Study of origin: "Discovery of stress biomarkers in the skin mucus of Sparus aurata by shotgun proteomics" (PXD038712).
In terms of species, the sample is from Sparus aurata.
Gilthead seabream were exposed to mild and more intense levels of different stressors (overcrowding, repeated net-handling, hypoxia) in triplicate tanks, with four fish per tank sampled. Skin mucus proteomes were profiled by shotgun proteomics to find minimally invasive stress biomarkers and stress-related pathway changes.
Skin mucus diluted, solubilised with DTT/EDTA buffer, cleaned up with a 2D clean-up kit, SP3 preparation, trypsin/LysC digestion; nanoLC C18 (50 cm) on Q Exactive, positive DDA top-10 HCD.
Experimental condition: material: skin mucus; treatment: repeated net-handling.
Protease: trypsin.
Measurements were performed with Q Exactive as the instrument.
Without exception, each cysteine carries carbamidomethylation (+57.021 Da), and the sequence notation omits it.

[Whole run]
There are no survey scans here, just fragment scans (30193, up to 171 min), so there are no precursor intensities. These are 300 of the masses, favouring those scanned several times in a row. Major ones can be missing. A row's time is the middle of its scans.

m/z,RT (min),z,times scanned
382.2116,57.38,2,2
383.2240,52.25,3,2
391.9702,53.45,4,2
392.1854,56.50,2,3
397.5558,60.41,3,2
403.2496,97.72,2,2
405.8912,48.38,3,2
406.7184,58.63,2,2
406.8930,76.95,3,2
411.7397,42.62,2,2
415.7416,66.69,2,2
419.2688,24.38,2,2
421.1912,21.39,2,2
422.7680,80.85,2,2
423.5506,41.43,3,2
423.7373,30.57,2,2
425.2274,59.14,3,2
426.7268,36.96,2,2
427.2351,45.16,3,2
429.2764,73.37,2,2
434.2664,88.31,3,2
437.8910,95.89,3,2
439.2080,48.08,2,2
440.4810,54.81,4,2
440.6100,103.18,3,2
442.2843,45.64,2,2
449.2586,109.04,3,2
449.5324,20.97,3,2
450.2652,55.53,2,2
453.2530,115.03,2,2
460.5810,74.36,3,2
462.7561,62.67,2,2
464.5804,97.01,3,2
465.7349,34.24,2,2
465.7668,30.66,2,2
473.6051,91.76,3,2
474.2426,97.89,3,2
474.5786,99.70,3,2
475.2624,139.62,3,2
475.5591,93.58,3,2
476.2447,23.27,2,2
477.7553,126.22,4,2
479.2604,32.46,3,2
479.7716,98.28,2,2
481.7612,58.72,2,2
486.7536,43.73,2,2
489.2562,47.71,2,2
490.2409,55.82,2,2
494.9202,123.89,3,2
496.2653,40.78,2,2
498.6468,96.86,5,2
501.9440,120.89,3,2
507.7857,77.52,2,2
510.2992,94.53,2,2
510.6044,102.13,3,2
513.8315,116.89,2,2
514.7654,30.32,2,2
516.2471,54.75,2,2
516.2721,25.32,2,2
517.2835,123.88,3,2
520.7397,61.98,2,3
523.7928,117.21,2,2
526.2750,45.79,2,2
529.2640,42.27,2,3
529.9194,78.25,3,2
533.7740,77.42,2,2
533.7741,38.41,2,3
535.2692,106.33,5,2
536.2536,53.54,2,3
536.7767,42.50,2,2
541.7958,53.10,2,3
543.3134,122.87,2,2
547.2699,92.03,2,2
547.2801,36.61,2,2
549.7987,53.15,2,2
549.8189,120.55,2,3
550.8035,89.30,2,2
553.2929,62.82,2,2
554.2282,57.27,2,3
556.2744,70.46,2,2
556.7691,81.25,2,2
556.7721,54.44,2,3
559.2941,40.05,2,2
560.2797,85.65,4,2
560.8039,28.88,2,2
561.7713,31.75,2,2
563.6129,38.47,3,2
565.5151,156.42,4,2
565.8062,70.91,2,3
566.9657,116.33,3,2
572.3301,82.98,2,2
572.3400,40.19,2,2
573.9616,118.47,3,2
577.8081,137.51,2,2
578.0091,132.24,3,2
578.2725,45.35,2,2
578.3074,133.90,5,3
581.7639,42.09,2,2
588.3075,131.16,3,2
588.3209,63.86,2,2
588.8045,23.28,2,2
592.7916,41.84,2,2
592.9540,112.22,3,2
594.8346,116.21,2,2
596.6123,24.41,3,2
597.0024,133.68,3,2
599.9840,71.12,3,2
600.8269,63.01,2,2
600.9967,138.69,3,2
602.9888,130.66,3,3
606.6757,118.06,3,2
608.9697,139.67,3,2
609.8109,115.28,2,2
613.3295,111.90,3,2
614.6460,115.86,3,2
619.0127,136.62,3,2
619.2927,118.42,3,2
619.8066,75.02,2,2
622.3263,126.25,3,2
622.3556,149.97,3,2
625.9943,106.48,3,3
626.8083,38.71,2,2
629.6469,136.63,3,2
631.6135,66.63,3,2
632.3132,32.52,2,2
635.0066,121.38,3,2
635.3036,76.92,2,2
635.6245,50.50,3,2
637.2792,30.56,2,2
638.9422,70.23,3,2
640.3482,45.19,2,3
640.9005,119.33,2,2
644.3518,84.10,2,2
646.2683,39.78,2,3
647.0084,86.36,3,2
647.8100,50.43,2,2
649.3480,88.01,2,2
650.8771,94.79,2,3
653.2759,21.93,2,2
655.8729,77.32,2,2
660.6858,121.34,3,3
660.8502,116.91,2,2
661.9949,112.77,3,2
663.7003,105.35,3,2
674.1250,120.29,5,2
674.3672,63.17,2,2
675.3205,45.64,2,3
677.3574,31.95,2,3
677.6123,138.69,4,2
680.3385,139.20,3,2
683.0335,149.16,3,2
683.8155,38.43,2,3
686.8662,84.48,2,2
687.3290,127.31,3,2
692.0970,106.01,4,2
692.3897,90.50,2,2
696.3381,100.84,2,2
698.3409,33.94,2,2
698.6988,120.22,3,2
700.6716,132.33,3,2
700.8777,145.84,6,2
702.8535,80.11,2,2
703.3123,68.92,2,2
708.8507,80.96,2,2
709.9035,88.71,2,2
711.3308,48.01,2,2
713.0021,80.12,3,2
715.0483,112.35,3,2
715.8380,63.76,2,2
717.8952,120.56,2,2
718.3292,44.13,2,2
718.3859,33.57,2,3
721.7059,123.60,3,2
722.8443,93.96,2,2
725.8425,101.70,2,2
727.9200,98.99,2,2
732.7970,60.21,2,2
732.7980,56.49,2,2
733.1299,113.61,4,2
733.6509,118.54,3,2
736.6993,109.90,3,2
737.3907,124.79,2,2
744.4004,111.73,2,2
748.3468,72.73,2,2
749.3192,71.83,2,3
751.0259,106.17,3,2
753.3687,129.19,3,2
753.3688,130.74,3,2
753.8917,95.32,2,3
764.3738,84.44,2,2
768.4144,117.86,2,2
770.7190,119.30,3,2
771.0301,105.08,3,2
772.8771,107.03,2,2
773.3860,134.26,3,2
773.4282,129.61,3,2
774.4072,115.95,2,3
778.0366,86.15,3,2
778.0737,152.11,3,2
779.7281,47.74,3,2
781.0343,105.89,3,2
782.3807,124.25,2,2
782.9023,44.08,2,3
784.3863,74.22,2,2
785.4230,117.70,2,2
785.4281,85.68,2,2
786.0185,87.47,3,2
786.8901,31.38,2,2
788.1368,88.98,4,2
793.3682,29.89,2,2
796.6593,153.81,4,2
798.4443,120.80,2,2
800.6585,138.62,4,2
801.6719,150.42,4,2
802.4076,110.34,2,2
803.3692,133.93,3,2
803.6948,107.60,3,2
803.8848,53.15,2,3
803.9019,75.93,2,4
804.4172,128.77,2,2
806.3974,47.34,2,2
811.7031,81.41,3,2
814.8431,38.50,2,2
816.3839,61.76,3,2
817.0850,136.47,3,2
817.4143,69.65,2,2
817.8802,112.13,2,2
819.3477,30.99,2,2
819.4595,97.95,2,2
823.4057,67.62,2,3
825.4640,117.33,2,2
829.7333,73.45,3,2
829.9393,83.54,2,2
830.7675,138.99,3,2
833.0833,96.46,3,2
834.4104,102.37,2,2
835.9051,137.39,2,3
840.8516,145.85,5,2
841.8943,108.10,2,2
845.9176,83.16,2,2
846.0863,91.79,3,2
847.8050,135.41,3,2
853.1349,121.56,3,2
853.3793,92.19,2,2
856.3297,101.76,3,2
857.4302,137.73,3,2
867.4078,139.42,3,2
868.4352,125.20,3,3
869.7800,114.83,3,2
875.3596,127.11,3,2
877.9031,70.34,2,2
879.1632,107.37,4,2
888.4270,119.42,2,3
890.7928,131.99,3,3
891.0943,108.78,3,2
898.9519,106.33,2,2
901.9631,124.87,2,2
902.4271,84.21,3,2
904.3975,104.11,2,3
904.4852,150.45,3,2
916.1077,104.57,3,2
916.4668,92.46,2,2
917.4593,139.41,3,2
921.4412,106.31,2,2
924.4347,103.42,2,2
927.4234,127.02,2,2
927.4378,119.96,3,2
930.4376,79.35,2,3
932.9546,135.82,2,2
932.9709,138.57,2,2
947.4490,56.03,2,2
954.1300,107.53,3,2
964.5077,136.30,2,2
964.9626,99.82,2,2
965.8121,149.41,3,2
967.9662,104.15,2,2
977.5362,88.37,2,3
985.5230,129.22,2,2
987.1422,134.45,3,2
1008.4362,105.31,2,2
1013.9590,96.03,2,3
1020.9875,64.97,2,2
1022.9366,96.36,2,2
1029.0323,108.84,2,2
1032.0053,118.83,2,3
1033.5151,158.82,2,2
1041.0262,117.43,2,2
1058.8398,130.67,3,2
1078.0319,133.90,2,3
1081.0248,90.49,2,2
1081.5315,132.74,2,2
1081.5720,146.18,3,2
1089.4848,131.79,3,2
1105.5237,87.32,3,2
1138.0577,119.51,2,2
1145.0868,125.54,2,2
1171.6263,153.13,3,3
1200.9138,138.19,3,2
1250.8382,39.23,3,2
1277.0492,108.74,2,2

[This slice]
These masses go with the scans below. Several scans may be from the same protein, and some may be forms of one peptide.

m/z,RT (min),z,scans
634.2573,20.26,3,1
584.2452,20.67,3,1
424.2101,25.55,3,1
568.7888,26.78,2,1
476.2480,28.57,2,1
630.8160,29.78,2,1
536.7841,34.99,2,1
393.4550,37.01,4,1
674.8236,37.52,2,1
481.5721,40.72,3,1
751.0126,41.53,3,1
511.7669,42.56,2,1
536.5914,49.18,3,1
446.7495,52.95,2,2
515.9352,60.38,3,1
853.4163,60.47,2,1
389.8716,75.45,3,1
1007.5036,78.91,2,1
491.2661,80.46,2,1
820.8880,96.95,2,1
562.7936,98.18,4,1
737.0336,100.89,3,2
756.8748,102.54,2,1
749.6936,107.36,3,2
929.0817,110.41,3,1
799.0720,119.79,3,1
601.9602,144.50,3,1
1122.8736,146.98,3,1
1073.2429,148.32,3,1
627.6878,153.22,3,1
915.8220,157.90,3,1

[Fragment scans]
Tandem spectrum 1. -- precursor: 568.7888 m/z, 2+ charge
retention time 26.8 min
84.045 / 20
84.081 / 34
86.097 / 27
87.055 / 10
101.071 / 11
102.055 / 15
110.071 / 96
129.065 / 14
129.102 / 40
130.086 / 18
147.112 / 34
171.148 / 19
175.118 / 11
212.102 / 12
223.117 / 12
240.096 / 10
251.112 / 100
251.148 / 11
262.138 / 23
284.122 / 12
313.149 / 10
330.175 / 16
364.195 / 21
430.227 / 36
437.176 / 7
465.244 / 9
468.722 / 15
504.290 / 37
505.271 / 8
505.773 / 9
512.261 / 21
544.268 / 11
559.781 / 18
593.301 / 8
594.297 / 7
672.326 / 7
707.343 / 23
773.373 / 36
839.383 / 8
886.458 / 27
Ions assigned: 147.112 [y1 +K], 262.138 [y2 +D], 430.227 [y4 +PA], 544.268 [y5 +N], 672.326 [y6 +Q], 773.373 [y7 +T], 886.458 [y8 +L], 512.261 [y9^2 +H], 251.112 [b2 +(+42.01)-AH], 364.195 [b3 +L], 465.244 [b4 +T], 593.301 [b5 +Q], 707.343 [b6 +N], 129.102 [y1-18], 130.086 [y1-17], 223.117 [a2], 559.781 [prec-18^2], 212.102 [internal NP], 251.148 [internal HL], 284.122 [internal PAD], 84.045 [imm Q-17], 84.081 [imm K-17], 86.097 [imm L/I], 87.055 [imm N], 101.071 [imm Q], 110.071 [imm H]
Hits:
1) (+42.01)-AHLTQNPADK 99%

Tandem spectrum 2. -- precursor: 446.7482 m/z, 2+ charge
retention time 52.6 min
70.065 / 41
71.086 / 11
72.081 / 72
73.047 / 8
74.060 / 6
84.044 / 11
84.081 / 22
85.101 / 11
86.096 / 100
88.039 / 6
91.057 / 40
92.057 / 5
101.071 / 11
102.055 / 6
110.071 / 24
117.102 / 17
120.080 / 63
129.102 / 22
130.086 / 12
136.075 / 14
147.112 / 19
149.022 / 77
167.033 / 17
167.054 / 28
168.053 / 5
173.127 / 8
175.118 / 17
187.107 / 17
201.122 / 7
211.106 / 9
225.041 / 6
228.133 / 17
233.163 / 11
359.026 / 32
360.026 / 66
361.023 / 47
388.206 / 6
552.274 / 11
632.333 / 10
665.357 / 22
Ions assigned: 175.118 [y1 +R], 552.274 [y4 +TFE], 665.357 [y5 +I], 228.133 [b2 +VQ], 388.206 [y6-18^2], 211.106 [b2-17], 72.081 [imm V], 74.060 [imm T], 84.044 [imm E-18], 86.096 [imm L/I], 101.071 [imm Q], 102.055 [imm E], 120.080 [imm F]
Hits:
1) VQITFER 85%

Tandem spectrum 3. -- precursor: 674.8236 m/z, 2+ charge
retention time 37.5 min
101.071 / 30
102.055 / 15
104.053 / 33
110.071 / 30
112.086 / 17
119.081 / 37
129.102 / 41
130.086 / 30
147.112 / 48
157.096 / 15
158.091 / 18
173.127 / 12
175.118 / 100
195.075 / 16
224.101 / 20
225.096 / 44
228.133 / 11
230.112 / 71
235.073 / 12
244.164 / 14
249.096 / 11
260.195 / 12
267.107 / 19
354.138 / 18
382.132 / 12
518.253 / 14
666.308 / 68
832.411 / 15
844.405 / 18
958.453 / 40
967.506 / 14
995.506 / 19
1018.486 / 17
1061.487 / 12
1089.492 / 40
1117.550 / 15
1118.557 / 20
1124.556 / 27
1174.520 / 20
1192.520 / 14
Ions assigned: 147.112 [y1 +K], 244.164 [y2 +P], 967.506 [y10], 267.107 [b2 +EH], 382.132 [b3 +D], 129.102 [y1-18], 130.086 [y1-17], 249.096 [b2-18], 102.055 [a1], 354.138 [a3], 666.308 [prec-17^2], 228.133 [internal AVG], 110.071 [imm H]
Hits:
1) EHDPIGDAVGNPK 90%

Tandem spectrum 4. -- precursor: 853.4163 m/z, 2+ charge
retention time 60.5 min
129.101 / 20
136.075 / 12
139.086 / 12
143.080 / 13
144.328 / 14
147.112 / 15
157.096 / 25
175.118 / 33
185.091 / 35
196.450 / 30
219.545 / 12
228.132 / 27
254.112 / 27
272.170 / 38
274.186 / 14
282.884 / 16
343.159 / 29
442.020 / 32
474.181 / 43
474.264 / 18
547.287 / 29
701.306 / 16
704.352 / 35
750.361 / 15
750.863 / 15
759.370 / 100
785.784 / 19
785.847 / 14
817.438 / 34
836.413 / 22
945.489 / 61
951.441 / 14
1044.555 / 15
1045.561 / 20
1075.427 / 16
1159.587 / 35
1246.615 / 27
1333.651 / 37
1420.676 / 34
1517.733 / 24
Ions assigned: 175.118 [y1 +R], 274.186 [y2 +V], 474.264 [y4 +EA], 704.352 [y6 +TE], 817.438 [y7 +L], 945.489 [y8 +Q], 1044.555 [y9 +V], 1159.587 [y10 +D], 1246.615 [y11 +S], 1333.651 [y12 +S], 1420.676 [y13 +S], 1517.733 [y14 +P], 759.370 [y14^2], 750.361 [y14-18^2], 750.863 [y14-17^2], 157.096 [internal PS-28], 185.091 [internal PS], 228.132 [internal VQ], 343.159 [internal DVQ], 474.181 [internal PSSSD]
Hits:
1) STPSSSDVQLTEEAVR 99%

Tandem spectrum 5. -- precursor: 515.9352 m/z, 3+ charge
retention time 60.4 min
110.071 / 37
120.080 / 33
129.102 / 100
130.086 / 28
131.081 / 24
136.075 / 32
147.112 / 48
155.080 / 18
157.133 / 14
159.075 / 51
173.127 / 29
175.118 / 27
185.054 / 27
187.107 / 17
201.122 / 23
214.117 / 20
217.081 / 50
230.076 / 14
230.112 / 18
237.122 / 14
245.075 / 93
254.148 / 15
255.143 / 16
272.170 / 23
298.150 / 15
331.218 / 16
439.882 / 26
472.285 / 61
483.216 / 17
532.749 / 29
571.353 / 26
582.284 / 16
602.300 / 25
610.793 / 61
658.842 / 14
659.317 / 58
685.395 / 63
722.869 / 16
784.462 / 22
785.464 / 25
Ions assigned: 147.112 [y1 +K], 602.300 [y10^2], 658.842 [y11^2 +L], 722.869 [y13^2 +GA], 159.075 [b2 +TG], 230.112 [b3 +A], 129.102 [y1-18], 130.086 [y1-17], 131.081 [a2], 110.071 [imm H], 120.080 [imm F]
Hits:
1) TGALDASHLEEFKK 90%
Apparently also in the isolation window: DEVNVSLPR [z=2] - 175.118 [y1], 245.075 [b2], 272.170 [y2], 472.285 [y4], 571.353 [y5], 685.395 [y6], 784.462 [y7]

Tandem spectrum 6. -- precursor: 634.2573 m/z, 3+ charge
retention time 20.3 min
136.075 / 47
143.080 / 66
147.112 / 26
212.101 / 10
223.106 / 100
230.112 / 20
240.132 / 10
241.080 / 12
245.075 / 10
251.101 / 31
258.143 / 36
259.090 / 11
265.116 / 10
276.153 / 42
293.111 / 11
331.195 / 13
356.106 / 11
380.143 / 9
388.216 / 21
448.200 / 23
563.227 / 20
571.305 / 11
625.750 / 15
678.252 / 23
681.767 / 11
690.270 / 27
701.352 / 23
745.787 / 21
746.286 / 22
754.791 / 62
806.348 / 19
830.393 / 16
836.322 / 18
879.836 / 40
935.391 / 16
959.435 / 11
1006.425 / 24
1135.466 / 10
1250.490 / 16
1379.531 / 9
Ions assigned: 147.112 [y1 +K], 276.153 [y2 +E], 448.200 [y4 +GD], 563.227 [y5 +D], 678.252 [y6 +D], 806.348 [y7 +K], 935.391 [y8 +E], 1006.425 [y9 +A], 1135.466 [y10 +E], 1250.490 [y11 +D], 625.750 [y11^2], 1379.531 [y12 +E], 690.270 [y12^2], 754.791 [y13^2 +E], 836.322 [y14^2 +Y], 879.836 [y15^2 +S], 143.080 [b2 +AA], 230.112 [b3 +S], 258.143 [y2-18], 745.787 [y13-18^2], 212.101 [b3-18], 223.106 [internal SY-28], 241.080 [internal EE-18], 245.075 [internal ED], 251.101 [internal SY], 259.090 [internal EE], 265.116 [internal YE-28], 293.111 [internal YE], 380.143 [internal SYE], 136.075 [imm Y], 746.286 [y13-18^2 13C]
Hits:
1) AASYEEDEAEKDDGDEK 99%
Apparently also in the isolation window: TKEEVQGATEEGQQGPSK [z=3] - 331.195 [y3], 388.216 [y4], 701.352 [y7], 830.393 [y8], 959.435 [y9]

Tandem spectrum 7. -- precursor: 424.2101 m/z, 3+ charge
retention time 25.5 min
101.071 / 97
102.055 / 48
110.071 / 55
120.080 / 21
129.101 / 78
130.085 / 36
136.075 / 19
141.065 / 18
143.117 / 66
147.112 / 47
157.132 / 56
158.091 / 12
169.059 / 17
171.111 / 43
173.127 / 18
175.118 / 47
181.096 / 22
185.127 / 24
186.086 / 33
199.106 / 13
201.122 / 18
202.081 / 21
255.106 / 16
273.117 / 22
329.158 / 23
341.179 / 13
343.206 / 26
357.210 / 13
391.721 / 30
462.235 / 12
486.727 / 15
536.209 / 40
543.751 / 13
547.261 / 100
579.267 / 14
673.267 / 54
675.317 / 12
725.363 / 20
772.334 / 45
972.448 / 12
Ions assigned: 147.112 [y1 +K], 536.209 [y4 +NCD], 673.267 [y5 +H], 772.334 [y6 +V], 972.448 [y8 +SI], 486.727 [y8^2], 543.751 [y9^2 +N], 579.267 [y10^2 +A], 185.127 [b2 +IA], 129.101 [y1-18], 130.085 [y1-17], 157.132 [a2], 255.106 [internal ANS-18], 273.117 [internal ANS], 110.071 [imm H]
Hits:
1) IANSIVHNCDK 99%

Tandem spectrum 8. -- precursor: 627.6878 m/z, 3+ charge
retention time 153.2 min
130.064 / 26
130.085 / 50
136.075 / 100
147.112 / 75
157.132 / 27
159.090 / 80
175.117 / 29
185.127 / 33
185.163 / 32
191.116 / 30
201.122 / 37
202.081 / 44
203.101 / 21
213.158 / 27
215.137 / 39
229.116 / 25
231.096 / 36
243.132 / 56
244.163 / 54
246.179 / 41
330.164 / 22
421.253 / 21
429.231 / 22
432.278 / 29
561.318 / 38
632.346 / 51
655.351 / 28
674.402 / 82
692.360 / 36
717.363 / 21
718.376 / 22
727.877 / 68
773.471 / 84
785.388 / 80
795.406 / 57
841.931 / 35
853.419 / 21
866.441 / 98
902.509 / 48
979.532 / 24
Ions assigned: 147.112 [y1 +K], 246.179 [y2 +V], 432.278 [y4 +SV], 561.318 [y5 +E], 674.402 [y6 +L], 773.471 [y7 +V], 902.509 [y8 +E], 632.346 [b6], 795.406 [b7 +Y], 866.441 [b8 +A], 979.532 [b9 +L], 130.085 [y1-17], 157.132 [internal AL-28], 185.127 [internal AL], 185.163 [internal VL-28], 201.122 [internal EV-28], 213.158 [internal VL], 215.137 [internal LE-28], 229.116 [internal EV], 243.132 [internal LE], 330.164 [internal LES], 421.253 [internal HVAL], 429.231 [internal VLES], 136.075 [imm Y]
Hits:
1) NPHVALYALEVLESVVK 99%

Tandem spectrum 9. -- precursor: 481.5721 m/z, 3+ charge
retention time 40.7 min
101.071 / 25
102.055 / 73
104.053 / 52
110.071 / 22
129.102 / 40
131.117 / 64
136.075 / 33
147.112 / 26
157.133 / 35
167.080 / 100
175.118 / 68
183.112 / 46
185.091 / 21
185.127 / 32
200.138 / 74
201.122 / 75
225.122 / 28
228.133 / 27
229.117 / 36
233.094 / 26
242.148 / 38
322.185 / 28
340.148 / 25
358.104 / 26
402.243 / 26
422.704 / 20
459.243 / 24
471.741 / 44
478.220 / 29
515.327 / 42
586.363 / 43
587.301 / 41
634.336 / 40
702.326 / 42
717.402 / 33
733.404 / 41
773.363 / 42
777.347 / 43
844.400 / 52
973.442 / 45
Ions assigned: 175.118 [y1 +R], 322.185 [y2 +F], 459.243 [y3 +H], 587.301 [y4 +Q], 702.326 [y5 +D], 773.363 [y6 +A], 844.400 [y7 +A], 422.704 [y7^2], 973.442 [y8 +E], 242.148 [b2 +LQ], 478.220 [y8-18^2], 225.122 [b2-17], 101.071 [imm Q], 102.055 [imm E], 110.071 [imm H]
Hits:
1) LQEVEAADQHFR 99%
Apparently also in the isolation window: QDMALQVR [z=2] - 402.243 [y3], 515.327 [y4], 586.363 [y5], 717.402 [y6]

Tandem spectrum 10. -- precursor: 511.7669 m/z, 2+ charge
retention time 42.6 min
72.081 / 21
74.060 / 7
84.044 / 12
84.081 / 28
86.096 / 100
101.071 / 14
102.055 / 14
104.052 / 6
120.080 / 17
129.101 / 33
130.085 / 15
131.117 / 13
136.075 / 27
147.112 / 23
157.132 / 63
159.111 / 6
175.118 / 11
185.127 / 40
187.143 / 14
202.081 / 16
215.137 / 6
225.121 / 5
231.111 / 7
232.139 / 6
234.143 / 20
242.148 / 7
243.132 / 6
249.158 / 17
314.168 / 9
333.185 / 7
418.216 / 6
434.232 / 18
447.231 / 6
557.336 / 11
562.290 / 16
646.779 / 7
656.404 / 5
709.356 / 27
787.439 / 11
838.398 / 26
Ions assigned: 175.118 [y1 +R], 232.139 [y2 +G], 333.185 [y3 +T], 434.232 [y4 +T], 562.290 [y5 +Q], 709.356 [y6 +F], 838.398 [y7 +E], 185.127 [b2 +AL], 314.168 [b3 +E], 157.132 [a2], 215.137 [internal LE-28], 225.121 [internal LE-18], 243.132 [internal LE], 74.060 [imm T], 84.044 [imm E-18], 86.096 [imm L/I], 101.071 [imm Q], 102.055 [imm E], 120.080 [imm F]
Hits:
1) ALEFQTTGR 98%

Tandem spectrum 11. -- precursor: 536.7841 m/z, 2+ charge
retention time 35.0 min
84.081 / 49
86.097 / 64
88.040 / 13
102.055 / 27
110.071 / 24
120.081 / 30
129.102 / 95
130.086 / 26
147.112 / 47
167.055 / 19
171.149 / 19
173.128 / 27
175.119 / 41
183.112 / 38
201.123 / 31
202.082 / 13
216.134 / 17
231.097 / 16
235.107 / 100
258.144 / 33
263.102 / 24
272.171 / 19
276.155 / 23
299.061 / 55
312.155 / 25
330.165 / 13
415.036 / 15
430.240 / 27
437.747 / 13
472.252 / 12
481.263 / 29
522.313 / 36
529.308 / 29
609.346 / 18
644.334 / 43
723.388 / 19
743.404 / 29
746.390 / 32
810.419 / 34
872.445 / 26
Ions assigned: 175.119 [y1 +R], 272.171 [y2 +P], 430.240 [y4 +SA], 529.308 [y5 +V], 644.334 [y6 +D], 743.404 [y7 +V], 872.445 [y8 +E], 201.123 [b2 +VT], 330.165 [b3 +E], 183.112 [b2-18], 312.155 [b3-18], 173.128 [a2], 258.144 [internal VSA], 88.040 [imm D], 102.055 [imm E]
Hits:
1) VTEVDVSAPR 99%

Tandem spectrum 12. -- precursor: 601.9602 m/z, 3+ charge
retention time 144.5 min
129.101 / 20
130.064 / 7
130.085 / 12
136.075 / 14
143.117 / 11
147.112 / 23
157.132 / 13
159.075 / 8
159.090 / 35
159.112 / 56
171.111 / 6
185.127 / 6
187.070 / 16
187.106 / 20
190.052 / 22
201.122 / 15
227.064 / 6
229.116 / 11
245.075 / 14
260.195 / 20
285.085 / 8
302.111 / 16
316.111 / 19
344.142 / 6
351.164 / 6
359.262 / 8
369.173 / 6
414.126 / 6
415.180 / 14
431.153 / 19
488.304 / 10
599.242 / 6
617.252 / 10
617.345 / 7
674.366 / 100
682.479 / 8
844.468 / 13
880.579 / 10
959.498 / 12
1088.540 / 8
Ions assigned: 147.112 [y1 +K], 260.195 [y2 +L], 359.262 [y3 +V], 488.304 [y4 +E], 617.345 [y5 +E], 674.366 [y6 +G], 844.468 [y8 +GI], 959.498 [y9 +D], 1088.540 [y10 +E], 187.106 [b2 +SV], 617.252 [b5 +WDE], 129.101 [y1-18], 130.085 [y1-17], 599.242 [b5-18], 159.112 [a2], 143.117 [internal GI-28], 159.075 [internal GE-28], 171.111 [internal GI], 187.070 [internal GE], 201.122 [internal EV-28], 227.064 [internal DE-18], 229.116 [internal EV], 245.075 [internal DE], 302.111 [internal WD], 316.111 [internal GEE], 344.142 [internal DEV], 415.180 [internal EDGI], 431.153 [internal WDE], 159.090 [imm W]
Hits:
1) SVWDEVEDGIGEEVLK 99%

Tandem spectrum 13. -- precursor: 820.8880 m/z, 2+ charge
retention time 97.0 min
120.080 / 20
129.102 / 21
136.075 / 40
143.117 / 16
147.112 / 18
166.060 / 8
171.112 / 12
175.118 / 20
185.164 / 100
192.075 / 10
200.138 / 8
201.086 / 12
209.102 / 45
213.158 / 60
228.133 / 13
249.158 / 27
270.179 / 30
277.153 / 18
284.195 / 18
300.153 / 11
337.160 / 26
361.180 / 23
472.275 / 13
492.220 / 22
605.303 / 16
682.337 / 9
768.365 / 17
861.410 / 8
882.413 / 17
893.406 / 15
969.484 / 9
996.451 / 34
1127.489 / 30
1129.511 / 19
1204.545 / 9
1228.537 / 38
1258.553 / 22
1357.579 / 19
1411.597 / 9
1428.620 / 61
Ions assigned: 175.118 [y1 +R], 361.180 [y3 +GE], 492.220 [y4 +M], 605.303 [y5 +L], 768.365 [y6 +Y], 882.413 [y7 +N], 996.451 [y8 +N], 1127.489 [y9 +M], 1228.537 [y10 +T], 1357.579 [y11 +E], 1428.620 [y12 +A], 213.158 [b2 +IV], 284.195 [b3 +A], 1411.597 [y12-17], 185.164 [a2], 143.117 [internal VA-28], 171.112 [internal VA], 201.086 [internal AE], 249.158 [internal YL-28], 277.153 [internal YL], 300.153 [internal VAE], 136.075 [imm Y]
Hits:
1) IVAETMNNYLMGER 90%

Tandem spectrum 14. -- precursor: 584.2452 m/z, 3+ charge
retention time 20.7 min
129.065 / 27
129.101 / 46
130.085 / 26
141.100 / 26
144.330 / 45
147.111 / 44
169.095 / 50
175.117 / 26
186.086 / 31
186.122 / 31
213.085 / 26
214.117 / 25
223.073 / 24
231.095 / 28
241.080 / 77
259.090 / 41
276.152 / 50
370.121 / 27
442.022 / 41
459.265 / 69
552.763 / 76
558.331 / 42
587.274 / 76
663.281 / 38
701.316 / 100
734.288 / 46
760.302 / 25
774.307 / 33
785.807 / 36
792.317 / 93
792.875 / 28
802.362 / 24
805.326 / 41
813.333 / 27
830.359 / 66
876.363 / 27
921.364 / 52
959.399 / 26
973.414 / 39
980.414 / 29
Ions assigned: 147.111 [y1 +K], 276.152 [y2 +E], 663.281 [y5 +EEE], 792.317 [y6 +E], 921.364 [y7 +E], 587.274 [b5], 701.316 [b6 +N], 830.359 [b7 +E], 959.399 [b8 +E], 129.101 [y1-18], 130.085 [y1-17], 774.307 [y6-18], 813.333 [b7-17], 802.362 [a7]
Hits:
1) SDRVENEEEEEEEK 99%

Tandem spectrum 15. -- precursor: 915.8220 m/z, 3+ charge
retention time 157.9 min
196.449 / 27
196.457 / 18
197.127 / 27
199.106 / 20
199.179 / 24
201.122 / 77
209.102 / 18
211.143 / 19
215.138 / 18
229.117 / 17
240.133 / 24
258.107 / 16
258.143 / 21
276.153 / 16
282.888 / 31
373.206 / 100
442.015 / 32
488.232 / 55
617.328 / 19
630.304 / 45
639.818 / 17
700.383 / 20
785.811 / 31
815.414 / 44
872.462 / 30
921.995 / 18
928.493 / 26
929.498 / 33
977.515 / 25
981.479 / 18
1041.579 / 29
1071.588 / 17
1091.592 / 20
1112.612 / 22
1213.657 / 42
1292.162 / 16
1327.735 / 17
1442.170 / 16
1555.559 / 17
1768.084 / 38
Ions assigned: 276.153 [y2 +EK], 373.206 [y3 +P], 488.232 [y4 +D], 700.383 [y6 +VL], 815.414 [y7 +D], 928.493 [y8 +L], 1041.579 [y9 +I], 1112.612 [y10 +A], 1213.657 [y11 +T], 201.122 [b2 +TV], 258.143 [y2-18], 617.328 [b6-18], 197.127 [internal LT-18], 215.138 [internal LT], 229.117 [internal LD]
Hits:
1) TVFSSICPNVTAAALTAILDVLDPEK 90%

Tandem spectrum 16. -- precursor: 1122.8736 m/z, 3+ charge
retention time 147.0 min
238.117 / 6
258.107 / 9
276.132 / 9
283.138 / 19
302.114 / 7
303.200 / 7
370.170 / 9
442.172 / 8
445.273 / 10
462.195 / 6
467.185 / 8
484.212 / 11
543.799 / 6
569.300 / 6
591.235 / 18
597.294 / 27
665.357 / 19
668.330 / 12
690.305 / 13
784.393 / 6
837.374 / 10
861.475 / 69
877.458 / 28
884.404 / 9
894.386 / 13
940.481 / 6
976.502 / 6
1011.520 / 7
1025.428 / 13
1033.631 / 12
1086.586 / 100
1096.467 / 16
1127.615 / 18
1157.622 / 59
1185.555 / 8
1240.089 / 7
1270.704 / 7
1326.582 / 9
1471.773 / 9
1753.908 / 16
Ions assigned: 303.200 [y3 +GVK], 445.273 [y5 +AA], 665.357 [y7 +GY], 861.475 [y9 +PV], 1086.586 [y11 +PQ], 543.799 [y11^2], 1157.622 [y12 +A], 1270.704 [y13 +I], 1471.773 [y15 +SN], 1753.908 [y18 +PGQ], 877.458 [y18^2], 462.195 [b4], 591.235 [b5 +E], 690.305 [b6 +V], 837.374 [b7 +F], 894.386 [b8 +G], 1025.428 [b9 +M], 1096.467 [b10 +A], 1326.582 [b12 +MV], 258.107 [internal QE], 276.132 [internal FQ], 283.138 [internal PGQ], 370.170 [internal PGQS], 484.212 [internal PGQSN], 597.294 [internal PGQSNI]
Hits:
1) DAFQEVFGMAMVTGEPGQSNIAPQPVGYAAGVK 99%

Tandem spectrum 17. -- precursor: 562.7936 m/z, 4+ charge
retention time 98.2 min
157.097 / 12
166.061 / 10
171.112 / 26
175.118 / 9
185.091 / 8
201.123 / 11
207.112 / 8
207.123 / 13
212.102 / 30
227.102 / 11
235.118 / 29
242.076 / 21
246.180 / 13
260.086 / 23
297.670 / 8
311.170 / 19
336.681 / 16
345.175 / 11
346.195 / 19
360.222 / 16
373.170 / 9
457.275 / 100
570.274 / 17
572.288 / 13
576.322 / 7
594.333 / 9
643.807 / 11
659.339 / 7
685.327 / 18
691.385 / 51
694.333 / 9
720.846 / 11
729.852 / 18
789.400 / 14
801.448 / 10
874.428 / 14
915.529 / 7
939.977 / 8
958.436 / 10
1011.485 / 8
Ions assigned: 246.180 [y2 +VK], 360.222 [y3 +N], 457.275 [y4 +P], 594.333 [y5 +H], 297.670 [y5^2], 691.385 [y6 +P], 346.195 [y6^2], 260.086 [b3 +GSD], 373.170 [b4 +L], 874.428 [b8], 1011.485 [b9 +H], 570.274 [b10^2 +Q], 643.807 [b11^2 +F], 694.333 [b12^2 +T], 729.852 [b13^2 +A], 242.076 [b3-18], 685.327 [b12-18^2], 720.846 [b13-18^2], 345.175 [a4], 171.112 [internal AV], 207.123 [internal PH-28], 212.102 [internal PN], 227.102 [internal PE], 235.118 [internal PH], 311.170 [internal PNV]
Hits:
1) GSDLKPEFHQFTAVPHPNVK 99%

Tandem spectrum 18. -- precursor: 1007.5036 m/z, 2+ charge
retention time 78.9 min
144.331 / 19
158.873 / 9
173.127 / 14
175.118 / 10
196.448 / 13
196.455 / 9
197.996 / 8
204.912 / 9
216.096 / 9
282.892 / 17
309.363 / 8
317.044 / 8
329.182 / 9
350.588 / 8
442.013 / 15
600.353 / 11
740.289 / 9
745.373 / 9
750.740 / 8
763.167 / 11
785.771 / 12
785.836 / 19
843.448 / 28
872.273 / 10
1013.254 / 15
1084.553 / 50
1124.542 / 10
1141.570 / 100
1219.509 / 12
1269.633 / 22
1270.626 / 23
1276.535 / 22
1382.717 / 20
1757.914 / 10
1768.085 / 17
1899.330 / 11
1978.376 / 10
Ions assigned: 175.118 [y1 +R], 843.448 [y7], 1084.553 [y10 +PGS], 1141.570 [y11 +G], 1269.633 [y12 +Q], 1382.717 [y13 +L], 329.182 [b3 +SLQ], 745.373 [b7], 1124.542 [y11-17], 173.127 [a2], 216.096 [internal QS], 1270.626 [y12 13C]
Hits:
1) SLQSSELQGPGSPQCLAVR 90%

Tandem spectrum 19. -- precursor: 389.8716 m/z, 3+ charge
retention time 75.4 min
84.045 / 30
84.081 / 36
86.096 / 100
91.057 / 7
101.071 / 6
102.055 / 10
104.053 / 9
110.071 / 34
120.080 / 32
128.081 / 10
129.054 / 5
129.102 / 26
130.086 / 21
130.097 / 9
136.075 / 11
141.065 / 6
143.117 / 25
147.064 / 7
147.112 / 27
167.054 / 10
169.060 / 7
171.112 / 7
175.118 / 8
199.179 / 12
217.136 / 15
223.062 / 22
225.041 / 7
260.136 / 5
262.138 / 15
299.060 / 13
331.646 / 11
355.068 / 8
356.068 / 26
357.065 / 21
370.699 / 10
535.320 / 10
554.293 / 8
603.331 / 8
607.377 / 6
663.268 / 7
Ions assigned: 147.112 [y1 +K], 262.138 [y2 +D], 603.331 [y5 +DLL], 370.699 [y6^2 +H], 129.102 [y1-18], 130.086 [y1-17], 169.060 [b2-17], 663.268 [b6-17], 331.646 [b6-18^2], 101.071 [a1], 84.045 [imm E-18], 84.081 [imm K-17], 86.096 [imm L/I], 102.055 [imm E], 110.071 [imm H]
Hits:
1) QGELHDLLDK 90%

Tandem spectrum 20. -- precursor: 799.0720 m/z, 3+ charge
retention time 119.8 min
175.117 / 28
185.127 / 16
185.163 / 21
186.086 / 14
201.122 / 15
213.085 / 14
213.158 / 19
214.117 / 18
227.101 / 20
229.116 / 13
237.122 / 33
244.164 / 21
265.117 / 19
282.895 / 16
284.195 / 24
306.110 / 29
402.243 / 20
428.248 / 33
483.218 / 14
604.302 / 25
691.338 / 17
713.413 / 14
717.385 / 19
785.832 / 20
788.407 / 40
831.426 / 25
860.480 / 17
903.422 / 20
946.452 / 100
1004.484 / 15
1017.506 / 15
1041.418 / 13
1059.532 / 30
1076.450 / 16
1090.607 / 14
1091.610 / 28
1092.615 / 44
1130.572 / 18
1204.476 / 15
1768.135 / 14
Ions assigned: 175.117 [y1 +R], 402.243 [y3 +VQ], 604.302 [y5 +SD], 717.385 [y6 +I], 831.426 [y7 +N], 946.452 [y8 +N(+0.98)], 1059.532 [y9 +L], 1130.572 [y10 +A], 213.158 [b2 +VI], 284.195 [b3 +A], 185.163 [a2], 483.218 [internal PEANA]
Hits:
1) VIAINVEDPEANALN(+0.98)NISDVQR 85%

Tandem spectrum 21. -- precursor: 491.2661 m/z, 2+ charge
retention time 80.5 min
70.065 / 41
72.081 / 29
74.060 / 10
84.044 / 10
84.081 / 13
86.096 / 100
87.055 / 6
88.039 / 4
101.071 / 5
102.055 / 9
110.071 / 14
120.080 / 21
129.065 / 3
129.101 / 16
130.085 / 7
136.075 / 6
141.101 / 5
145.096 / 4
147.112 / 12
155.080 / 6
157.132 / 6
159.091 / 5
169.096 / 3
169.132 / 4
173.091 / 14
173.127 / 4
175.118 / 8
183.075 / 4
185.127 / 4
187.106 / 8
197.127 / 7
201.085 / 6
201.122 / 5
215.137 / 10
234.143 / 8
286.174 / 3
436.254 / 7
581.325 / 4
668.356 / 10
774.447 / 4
Ions assigned: 147.112 [y1 +K], 234.143 [y2 +S], 581.325 [y5 +SFL], 668.356 [y6 +S], 201.085 [b2 +EA], 129.101 [y1-18], 130.085 [y1-17], 183.075 [b2-18], 102.055 [a1], 173.091 [a2], 286.174 [a3], 157.132 [internal AL-28], 173.127 [internal LS-28], 185.127 [internal AL], 201.122 [internal LS], 84.044 [imm E-18], 84.081 [imm K-17], 86.096 [imm L/I], 120.080 [imm F]
Hits:
1) EALSSFLSK 99%

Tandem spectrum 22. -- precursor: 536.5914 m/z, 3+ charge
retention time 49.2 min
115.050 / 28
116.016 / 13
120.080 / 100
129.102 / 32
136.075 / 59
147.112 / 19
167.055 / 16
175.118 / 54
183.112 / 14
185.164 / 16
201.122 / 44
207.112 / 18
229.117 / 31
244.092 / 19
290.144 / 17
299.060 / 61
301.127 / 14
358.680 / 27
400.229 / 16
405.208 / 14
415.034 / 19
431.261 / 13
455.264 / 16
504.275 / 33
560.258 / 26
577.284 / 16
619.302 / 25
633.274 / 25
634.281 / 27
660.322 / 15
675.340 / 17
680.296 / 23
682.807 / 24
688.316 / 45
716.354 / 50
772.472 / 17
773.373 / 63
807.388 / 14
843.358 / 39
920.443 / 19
Ions assigned: 175.118 [y1 +R], 405.208 [y3 +TE], 504.275 [y4 +V], 619.302 [y5 +D], 716.354 [y6 +P], 358.680 [y6^2], 773.373 [y7 +G], 920.443 [y8 +F], 400.229 [b4], 560.258 [b5 +C], 688.316 [b6 +Q], 660.322 [a6], 183.112 [internal VT-18], 201.122 [internal VT], 120.080 [imm F]
Hits:
1) RGVSCQFGPDVTER 99%

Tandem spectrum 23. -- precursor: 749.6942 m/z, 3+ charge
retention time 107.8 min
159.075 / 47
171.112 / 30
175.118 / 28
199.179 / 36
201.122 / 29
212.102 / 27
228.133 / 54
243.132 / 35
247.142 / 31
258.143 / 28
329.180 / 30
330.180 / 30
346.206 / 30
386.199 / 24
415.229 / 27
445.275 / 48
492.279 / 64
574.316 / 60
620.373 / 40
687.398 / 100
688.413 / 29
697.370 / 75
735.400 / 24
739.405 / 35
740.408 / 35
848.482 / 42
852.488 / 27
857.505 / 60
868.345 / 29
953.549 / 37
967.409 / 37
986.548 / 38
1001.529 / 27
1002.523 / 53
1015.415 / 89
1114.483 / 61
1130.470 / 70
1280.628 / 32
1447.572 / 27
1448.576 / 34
Ions assigned: 346.206 [y3 +QAK], 445.275 [y4 +V], 574.316 [y5 +E], 687.398 [y6 +L], 857.505 [y8 +GI], 986.548 [y9 +E], 967.409 [b9], 1130.470 [b10 +Y], 1447.572 [b13 +MEG], 201.122 [y2-17], 329.180 [y3-17], 212.102 [b3-18], 1448.576 [b13 13C]
Hits:
1) GATELNHEDYMEGILEVQAK 90%
Apparently also in the isolation window: KPVSAQQLLDCGVLDKPTFK [z=3] - 492.279 [y4], 620.373 [y5], 735.400 [y6], 739.405 [b7], 848.482 [y7], 852.488 [b8]

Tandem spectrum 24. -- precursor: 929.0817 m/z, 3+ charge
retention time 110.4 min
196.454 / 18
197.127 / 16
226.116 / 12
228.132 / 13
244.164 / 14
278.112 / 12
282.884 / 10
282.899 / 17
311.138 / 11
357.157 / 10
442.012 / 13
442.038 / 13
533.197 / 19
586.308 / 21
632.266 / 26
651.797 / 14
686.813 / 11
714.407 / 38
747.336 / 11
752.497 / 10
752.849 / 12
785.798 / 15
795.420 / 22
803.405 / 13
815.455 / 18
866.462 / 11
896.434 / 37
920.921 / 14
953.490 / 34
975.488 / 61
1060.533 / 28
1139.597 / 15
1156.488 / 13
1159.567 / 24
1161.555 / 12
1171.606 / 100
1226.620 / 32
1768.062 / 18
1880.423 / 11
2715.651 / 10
Ions assigned: 714.407 [y6], 815.455 [y7 +T], 975.488 [y8 +C], 1171.606 [y10 +PV], 586.308 [y10^2], 747.336 [b7], 357.157 [internal PVC]
Hits:
1) MSDSINVSTCSDDTTPVCTPSLLER 60%

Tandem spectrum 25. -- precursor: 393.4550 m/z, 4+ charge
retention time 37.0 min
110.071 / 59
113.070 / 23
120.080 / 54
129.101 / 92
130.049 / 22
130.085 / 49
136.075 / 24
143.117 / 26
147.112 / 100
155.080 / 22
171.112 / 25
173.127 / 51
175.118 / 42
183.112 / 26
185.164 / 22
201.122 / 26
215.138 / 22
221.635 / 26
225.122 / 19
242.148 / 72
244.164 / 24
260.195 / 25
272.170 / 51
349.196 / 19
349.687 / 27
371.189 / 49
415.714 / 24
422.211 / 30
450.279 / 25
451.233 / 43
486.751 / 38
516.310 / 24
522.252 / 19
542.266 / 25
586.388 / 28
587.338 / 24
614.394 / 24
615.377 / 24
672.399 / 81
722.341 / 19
Relative to scan 9, this peptide measures about 128.10 Da heavier. Shared peaks include scan 9's b2. Moved by the same mass, divided by the ion's charge: scan 9's y2 to 450.279 (y3 here), y3 to 587.338 (y4 here), y7^2 to 486.751 (y8^2 here).
Ions assigned: 147.112 [y1 +K], 450.279 [y3 +FR], 587.338 [y4 +H], 415.714 [y6^2 +DQ], 451.233 [y7^2 +A], 486.751 [y8^2 +A], 242.148 [b2 +LQ], 371.189 [b3 +E], 129.101 [y1-18], 130.085 [y1-17], 349.687 [y5-17^2], 542.266 [y9-18^2], 225.122 [b2-17], 110.071 [imm H], 120.080 [imm F]
Hits:
1) LQEVEAADQHFRK 99%

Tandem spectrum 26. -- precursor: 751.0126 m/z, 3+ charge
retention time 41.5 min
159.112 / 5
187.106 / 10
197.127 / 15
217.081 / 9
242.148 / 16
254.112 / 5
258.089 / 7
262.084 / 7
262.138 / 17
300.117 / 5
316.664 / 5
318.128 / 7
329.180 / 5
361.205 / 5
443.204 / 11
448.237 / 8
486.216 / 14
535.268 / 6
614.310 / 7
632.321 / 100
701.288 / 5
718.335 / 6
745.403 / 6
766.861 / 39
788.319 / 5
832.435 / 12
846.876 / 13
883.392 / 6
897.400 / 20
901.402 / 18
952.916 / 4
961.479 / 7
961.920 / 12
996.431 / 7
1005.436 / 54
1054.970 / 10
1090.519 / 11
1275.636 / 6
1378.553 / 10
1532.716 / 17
Ions assigned: 262.138 [y2 +DK], 361.205 [y3 +V], 448.237 [y4 +S], 535.268 [y5 +S], 632.321 [y6 +P], 316.664 [y6^2], 745.403 [y7 +I], 832.435 [y8 +S], 961.479 [y9 +E], 1090.519 [y10 +E], 1275.636 [y12 +GK], 718.335 [y13^2 +C], 1532.716 [y14 +P], 766.861 [y14^2], 846.876 [y15^2 +C], 897.400 [y16^2 +T], 961.920 [y17^2 +E], 1005.436 [y18^2 +S], 1054.970 [y19^2 +V], 242.148 [b3 +AAV], 329.180 [b4 +S], 614.310 [y6-18], 952.916 [y17-18^2], 996.431 [y18-18^2], 701.288 [b7-18], 159.112 [internal VS-28], 187.106 [internal VS], 217.081 [internal SE], 258.089 [internal CP], 262.084 [internal TC], 300.117 [internal SET-18], 318.128 [internal SET], 443.204 [internal PCGK], 486.216 [internal PSSVD]
Hits:
1) AAVSETCPCGKEESIPSSVDK 99%

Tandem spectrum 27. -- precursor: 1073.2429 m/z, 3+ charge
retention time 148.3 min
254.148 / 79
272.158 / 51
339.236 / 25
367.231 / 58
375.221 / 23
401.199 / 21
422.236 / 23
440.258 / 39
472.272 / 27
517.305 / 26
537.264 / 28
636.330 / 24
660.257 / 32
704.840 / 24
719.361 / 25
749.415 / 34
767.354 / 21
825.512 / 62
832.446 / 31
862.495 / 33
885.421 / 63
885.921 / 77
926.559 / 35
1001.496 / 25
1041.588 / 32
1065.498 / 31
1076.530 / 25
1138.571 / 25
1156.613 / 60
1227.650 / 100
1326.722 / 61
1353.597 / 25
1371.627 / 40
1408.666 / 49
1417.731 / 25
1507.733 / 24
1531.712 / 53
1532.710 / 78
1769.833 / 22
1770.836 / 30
Ions assigned: 825.512 [y8], 926.559 [y9 +T], 1041.588 [y10 +D], 1156.613 [y11 +D], 1227.650 [y12 +A], 1326.722 [y13 +V], 272.158 [b3 +ALS], 254.148 [b3-18], 367.231 [b4-18], 422.236 [internal IPPN], 537.264 [internal PPNID], 636.330 [internal PPNIDV]
Hits:
1) ALSIPPNIDVLLCEQEVVADDTPAVQAVLK 60%

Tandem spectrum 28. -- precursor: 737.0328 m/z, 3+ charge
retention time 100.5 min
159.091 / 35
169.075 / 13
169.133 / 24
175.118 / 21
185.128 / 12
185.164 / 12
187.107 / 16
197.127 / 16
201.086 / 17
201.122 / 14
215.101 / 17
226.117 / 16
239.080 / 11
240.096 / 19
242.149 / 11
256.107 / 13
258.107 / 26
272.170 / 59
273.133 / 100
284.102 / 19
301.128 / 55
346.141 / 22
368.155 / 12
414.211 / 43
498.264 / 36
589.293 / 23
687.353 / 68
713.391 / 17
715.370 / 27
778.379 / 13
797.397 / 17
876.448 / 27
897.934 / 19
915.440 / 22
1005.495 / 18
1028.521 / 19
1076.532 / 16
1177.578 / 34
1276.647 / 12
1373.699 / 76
Ions assigned: nothing assigned
Hits: unassigned
Some peaks fit a peptide that may have been co-isolated: NWLAEGYPVTAEYSKPEPR [z=3] - 175.118 [y1], 272.170 [y2], 301.128 [b2], 414.211 [b3], 498.264 [y4], 713.391 [y6], 1005.495 [y8], 1076.532 [y9], 1177.578 [y10], 1276.647 [y11], 1373.699 [y12]

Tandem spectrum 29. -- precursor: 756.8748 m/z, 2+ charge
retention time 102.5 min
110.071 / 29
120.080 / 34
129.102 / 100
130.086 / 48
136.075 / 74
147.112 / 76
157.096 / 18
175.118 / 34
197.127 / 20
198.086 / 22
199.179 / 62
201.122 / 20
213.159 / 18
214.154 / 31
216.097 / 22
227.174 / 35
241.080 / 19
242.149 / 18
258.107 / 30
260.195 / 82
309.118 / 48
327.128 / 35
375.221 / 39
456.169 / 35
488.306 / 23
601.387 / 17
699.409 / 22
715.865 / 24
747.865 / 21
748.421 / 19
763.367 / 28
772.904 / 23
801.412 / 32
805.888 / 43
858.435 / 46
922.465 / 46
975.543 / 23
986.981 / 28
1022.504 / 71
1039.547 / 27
Ions assigned: nothing assigned
Hits: none found

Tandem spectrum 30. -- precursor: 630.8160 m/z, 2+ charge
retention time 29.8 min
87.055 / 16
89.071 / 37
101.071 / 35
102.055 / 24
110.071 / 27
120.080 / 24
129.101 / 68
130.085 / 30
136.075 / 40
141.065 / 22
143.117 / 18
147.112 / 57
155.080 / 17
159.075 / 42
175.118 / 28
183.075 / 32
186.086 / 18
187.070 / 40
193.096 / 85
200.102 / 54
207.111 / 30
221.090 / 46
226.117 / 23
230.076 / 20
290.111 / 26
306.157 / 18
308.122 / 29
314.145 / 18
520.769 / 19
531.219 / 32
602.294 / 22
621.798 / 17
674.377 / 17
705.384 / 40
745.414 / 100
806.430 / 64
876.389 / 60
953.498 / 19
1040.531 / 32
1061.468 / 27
Ions assigned: 147.112 [y1 +K], 674.377 [y5], 745.414 [y6 +A], 187.070 [b2 +GE], 129.101 [y1-18], 130.085 [y1-17], 159.075 [a2], 621.798 [prec-17^2], 87.055 [imm N], 102.055 [imm E]
Hits:
1) GEDNVAERLEK at M+1 65%

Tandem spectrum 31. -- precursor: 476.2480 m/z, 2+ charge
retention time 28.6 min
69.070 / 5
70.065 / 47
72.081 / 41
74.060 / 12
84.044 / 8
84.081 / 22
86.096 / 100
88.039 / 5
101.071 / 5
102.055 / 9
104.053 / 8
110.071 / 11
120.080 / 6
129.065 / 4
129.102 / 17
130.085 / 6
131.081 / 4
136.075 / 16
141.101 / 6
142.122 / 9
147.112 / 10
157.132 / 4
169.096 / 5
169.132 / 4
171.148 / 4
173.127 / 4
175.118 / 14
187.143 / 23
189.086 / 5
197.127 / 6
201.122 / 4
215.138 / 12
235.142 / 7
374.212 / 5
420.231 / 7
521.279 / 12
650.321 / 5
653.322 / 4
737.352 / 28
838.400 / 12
Ions assigned: 175.118 [y1 +R], 374.212 [y3 +AQ], 521.279 [y4 +F], 650.321 [y5 +E], 737.352 [y6 +S], 838.400 [y7 +T], 215.138 [b2 +IT], 197.127 [b2-18], 187.143 [a2], 189.086 [internal TS], 74.060 [imm T], 84.044 [imm E-18], 86.096 [imm L/I], 101.071 [imm Q], 102.055 [imm E], 120.080 [imm F]
Hits:
1) ITSEFAQR 99%

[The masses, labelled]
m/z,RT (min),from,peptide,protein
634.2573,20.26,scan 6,AASYEEDEAEKDDGDEK,ABCF1
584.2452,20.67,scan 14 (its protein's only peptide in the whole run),SDRVENEEEEEEEK,Zgc:77056 (A0A671VNJ4) (rests on one peptide)
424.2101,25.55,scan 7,IANSIVHNCDK,PPP6R3
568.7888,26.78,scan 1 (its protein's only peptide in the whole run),(+42.01)-AHLTQNPADK,srp19 (rests on one peptide)
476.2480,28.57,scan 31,ITSEFAQR,LANCL1
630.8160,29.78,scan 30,GEDNVAERLEK at M+1 (uncertain),"ABCF1, if the peptide is right"
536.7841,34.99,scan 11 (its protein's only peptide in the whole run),VTEVDVSAPR,pdap1a (rests on one peptide)
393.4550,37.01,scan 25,LQEVEAADQHFRK,SNX1
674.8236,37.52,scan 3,EHDPIGDAVGNPK,CSE1L
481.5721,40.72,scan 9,LQEVEAADQHFR,SNX1
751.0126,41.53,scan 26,AAVSETCPCGKEESIPSSVDK,PPA1
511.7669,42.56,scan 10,ALEFQTTGR,Pentraxin (PTX) domain-containing protein (A0A671TR26)
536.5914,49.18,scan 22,RGVSCQFGPDVTER,PPP5C
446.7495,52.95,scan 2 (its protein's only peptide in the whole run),VQITFER,SART3 (rests on one peptide)
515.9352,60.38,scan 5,TGALDASHLEEFKK,Uncharacterized LOC115581582 (A0A671THP2)
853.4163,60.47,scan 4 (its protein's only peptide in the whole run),STPSSSDVQLTEEAVR,GTF2F1 (rests on one peptide)
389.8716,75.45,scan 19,QGELHDLLDK,MYBBP1A
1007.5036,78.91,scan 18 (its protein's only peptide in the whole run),SLQSSELQGPGSPQCLAVR,ELP1 (rests on one peptide)
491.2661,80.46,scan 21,EALSSFLSK,MYBBP1A
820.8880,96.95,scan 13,IVAETMNNYLMGER,NIFK
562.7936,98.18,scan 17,GSDLKPEFHQFTAVPHPNVK,PPP5C
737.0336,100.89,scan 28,no label,-
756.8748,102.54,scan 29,no label,-
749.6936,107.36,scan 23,GATELNHEDYMEGILEVQAK,PSMC3
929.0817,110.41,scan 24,MSDSINVSTCSDDTTPVCTPSLLER (uncertain),"NIFK, if the peptide is right"
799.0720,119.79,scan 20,VIAINVEDPEANALN(+0.98)NISDVQR,PPA1
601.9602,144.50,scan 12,SVWDEVEDGIGEEVLK,PSMC3
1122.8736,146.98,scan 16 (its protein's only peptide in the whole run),DAFQEVFGMAMVTGEPGQSNIAPQPVGYAAGVK,PRRC1 (rests on one peptide)
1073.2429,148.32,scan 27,ALSIPPNIDVLLCEQEVVADDTPAVQAVLK (uncertain),"ABCF1, if the peptide is right"
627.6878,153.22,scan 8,NPHVALYALEVLESVVK,HGS
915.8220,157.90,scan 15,TVFSSICPNVTAAALTAILDVLDPEK,MYBBP1A

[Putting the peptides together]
- Scans 9 and 25: 2 peptides of Sorting nexin-1 (SNX1, A0A671VPE9). These scans cover residues 602-614 of its 811 residues.
- Scans 12 and 23: 2 peptides of Proteasome 26S subunit, ATPase 3 (PSMC3, A0A671U207). These scans cover residues 12-27 and 403-422 of its 431 residues.
- Scans 15, 19 and 21: 3 peptides of MYB binding protein (P160) 1a (MYBBP1A, A0A671TT56). These scans cover residues 687-712, 938-947 and 1010-1018 of its 1287 residues.
- Scans 17 and 22: 2 peptides of Serine/threonine-protein phosphatase (PPP5C, A0A671WSR5). These scans cover residues 392-405 and 458-477 of its 491 residues.
- Scans 20 and 26: 2 peptides of inorganic diphosphatase (PPA1, A0A671XX14). These scans cover residues 157-178 and 264-284 of its 291 residues.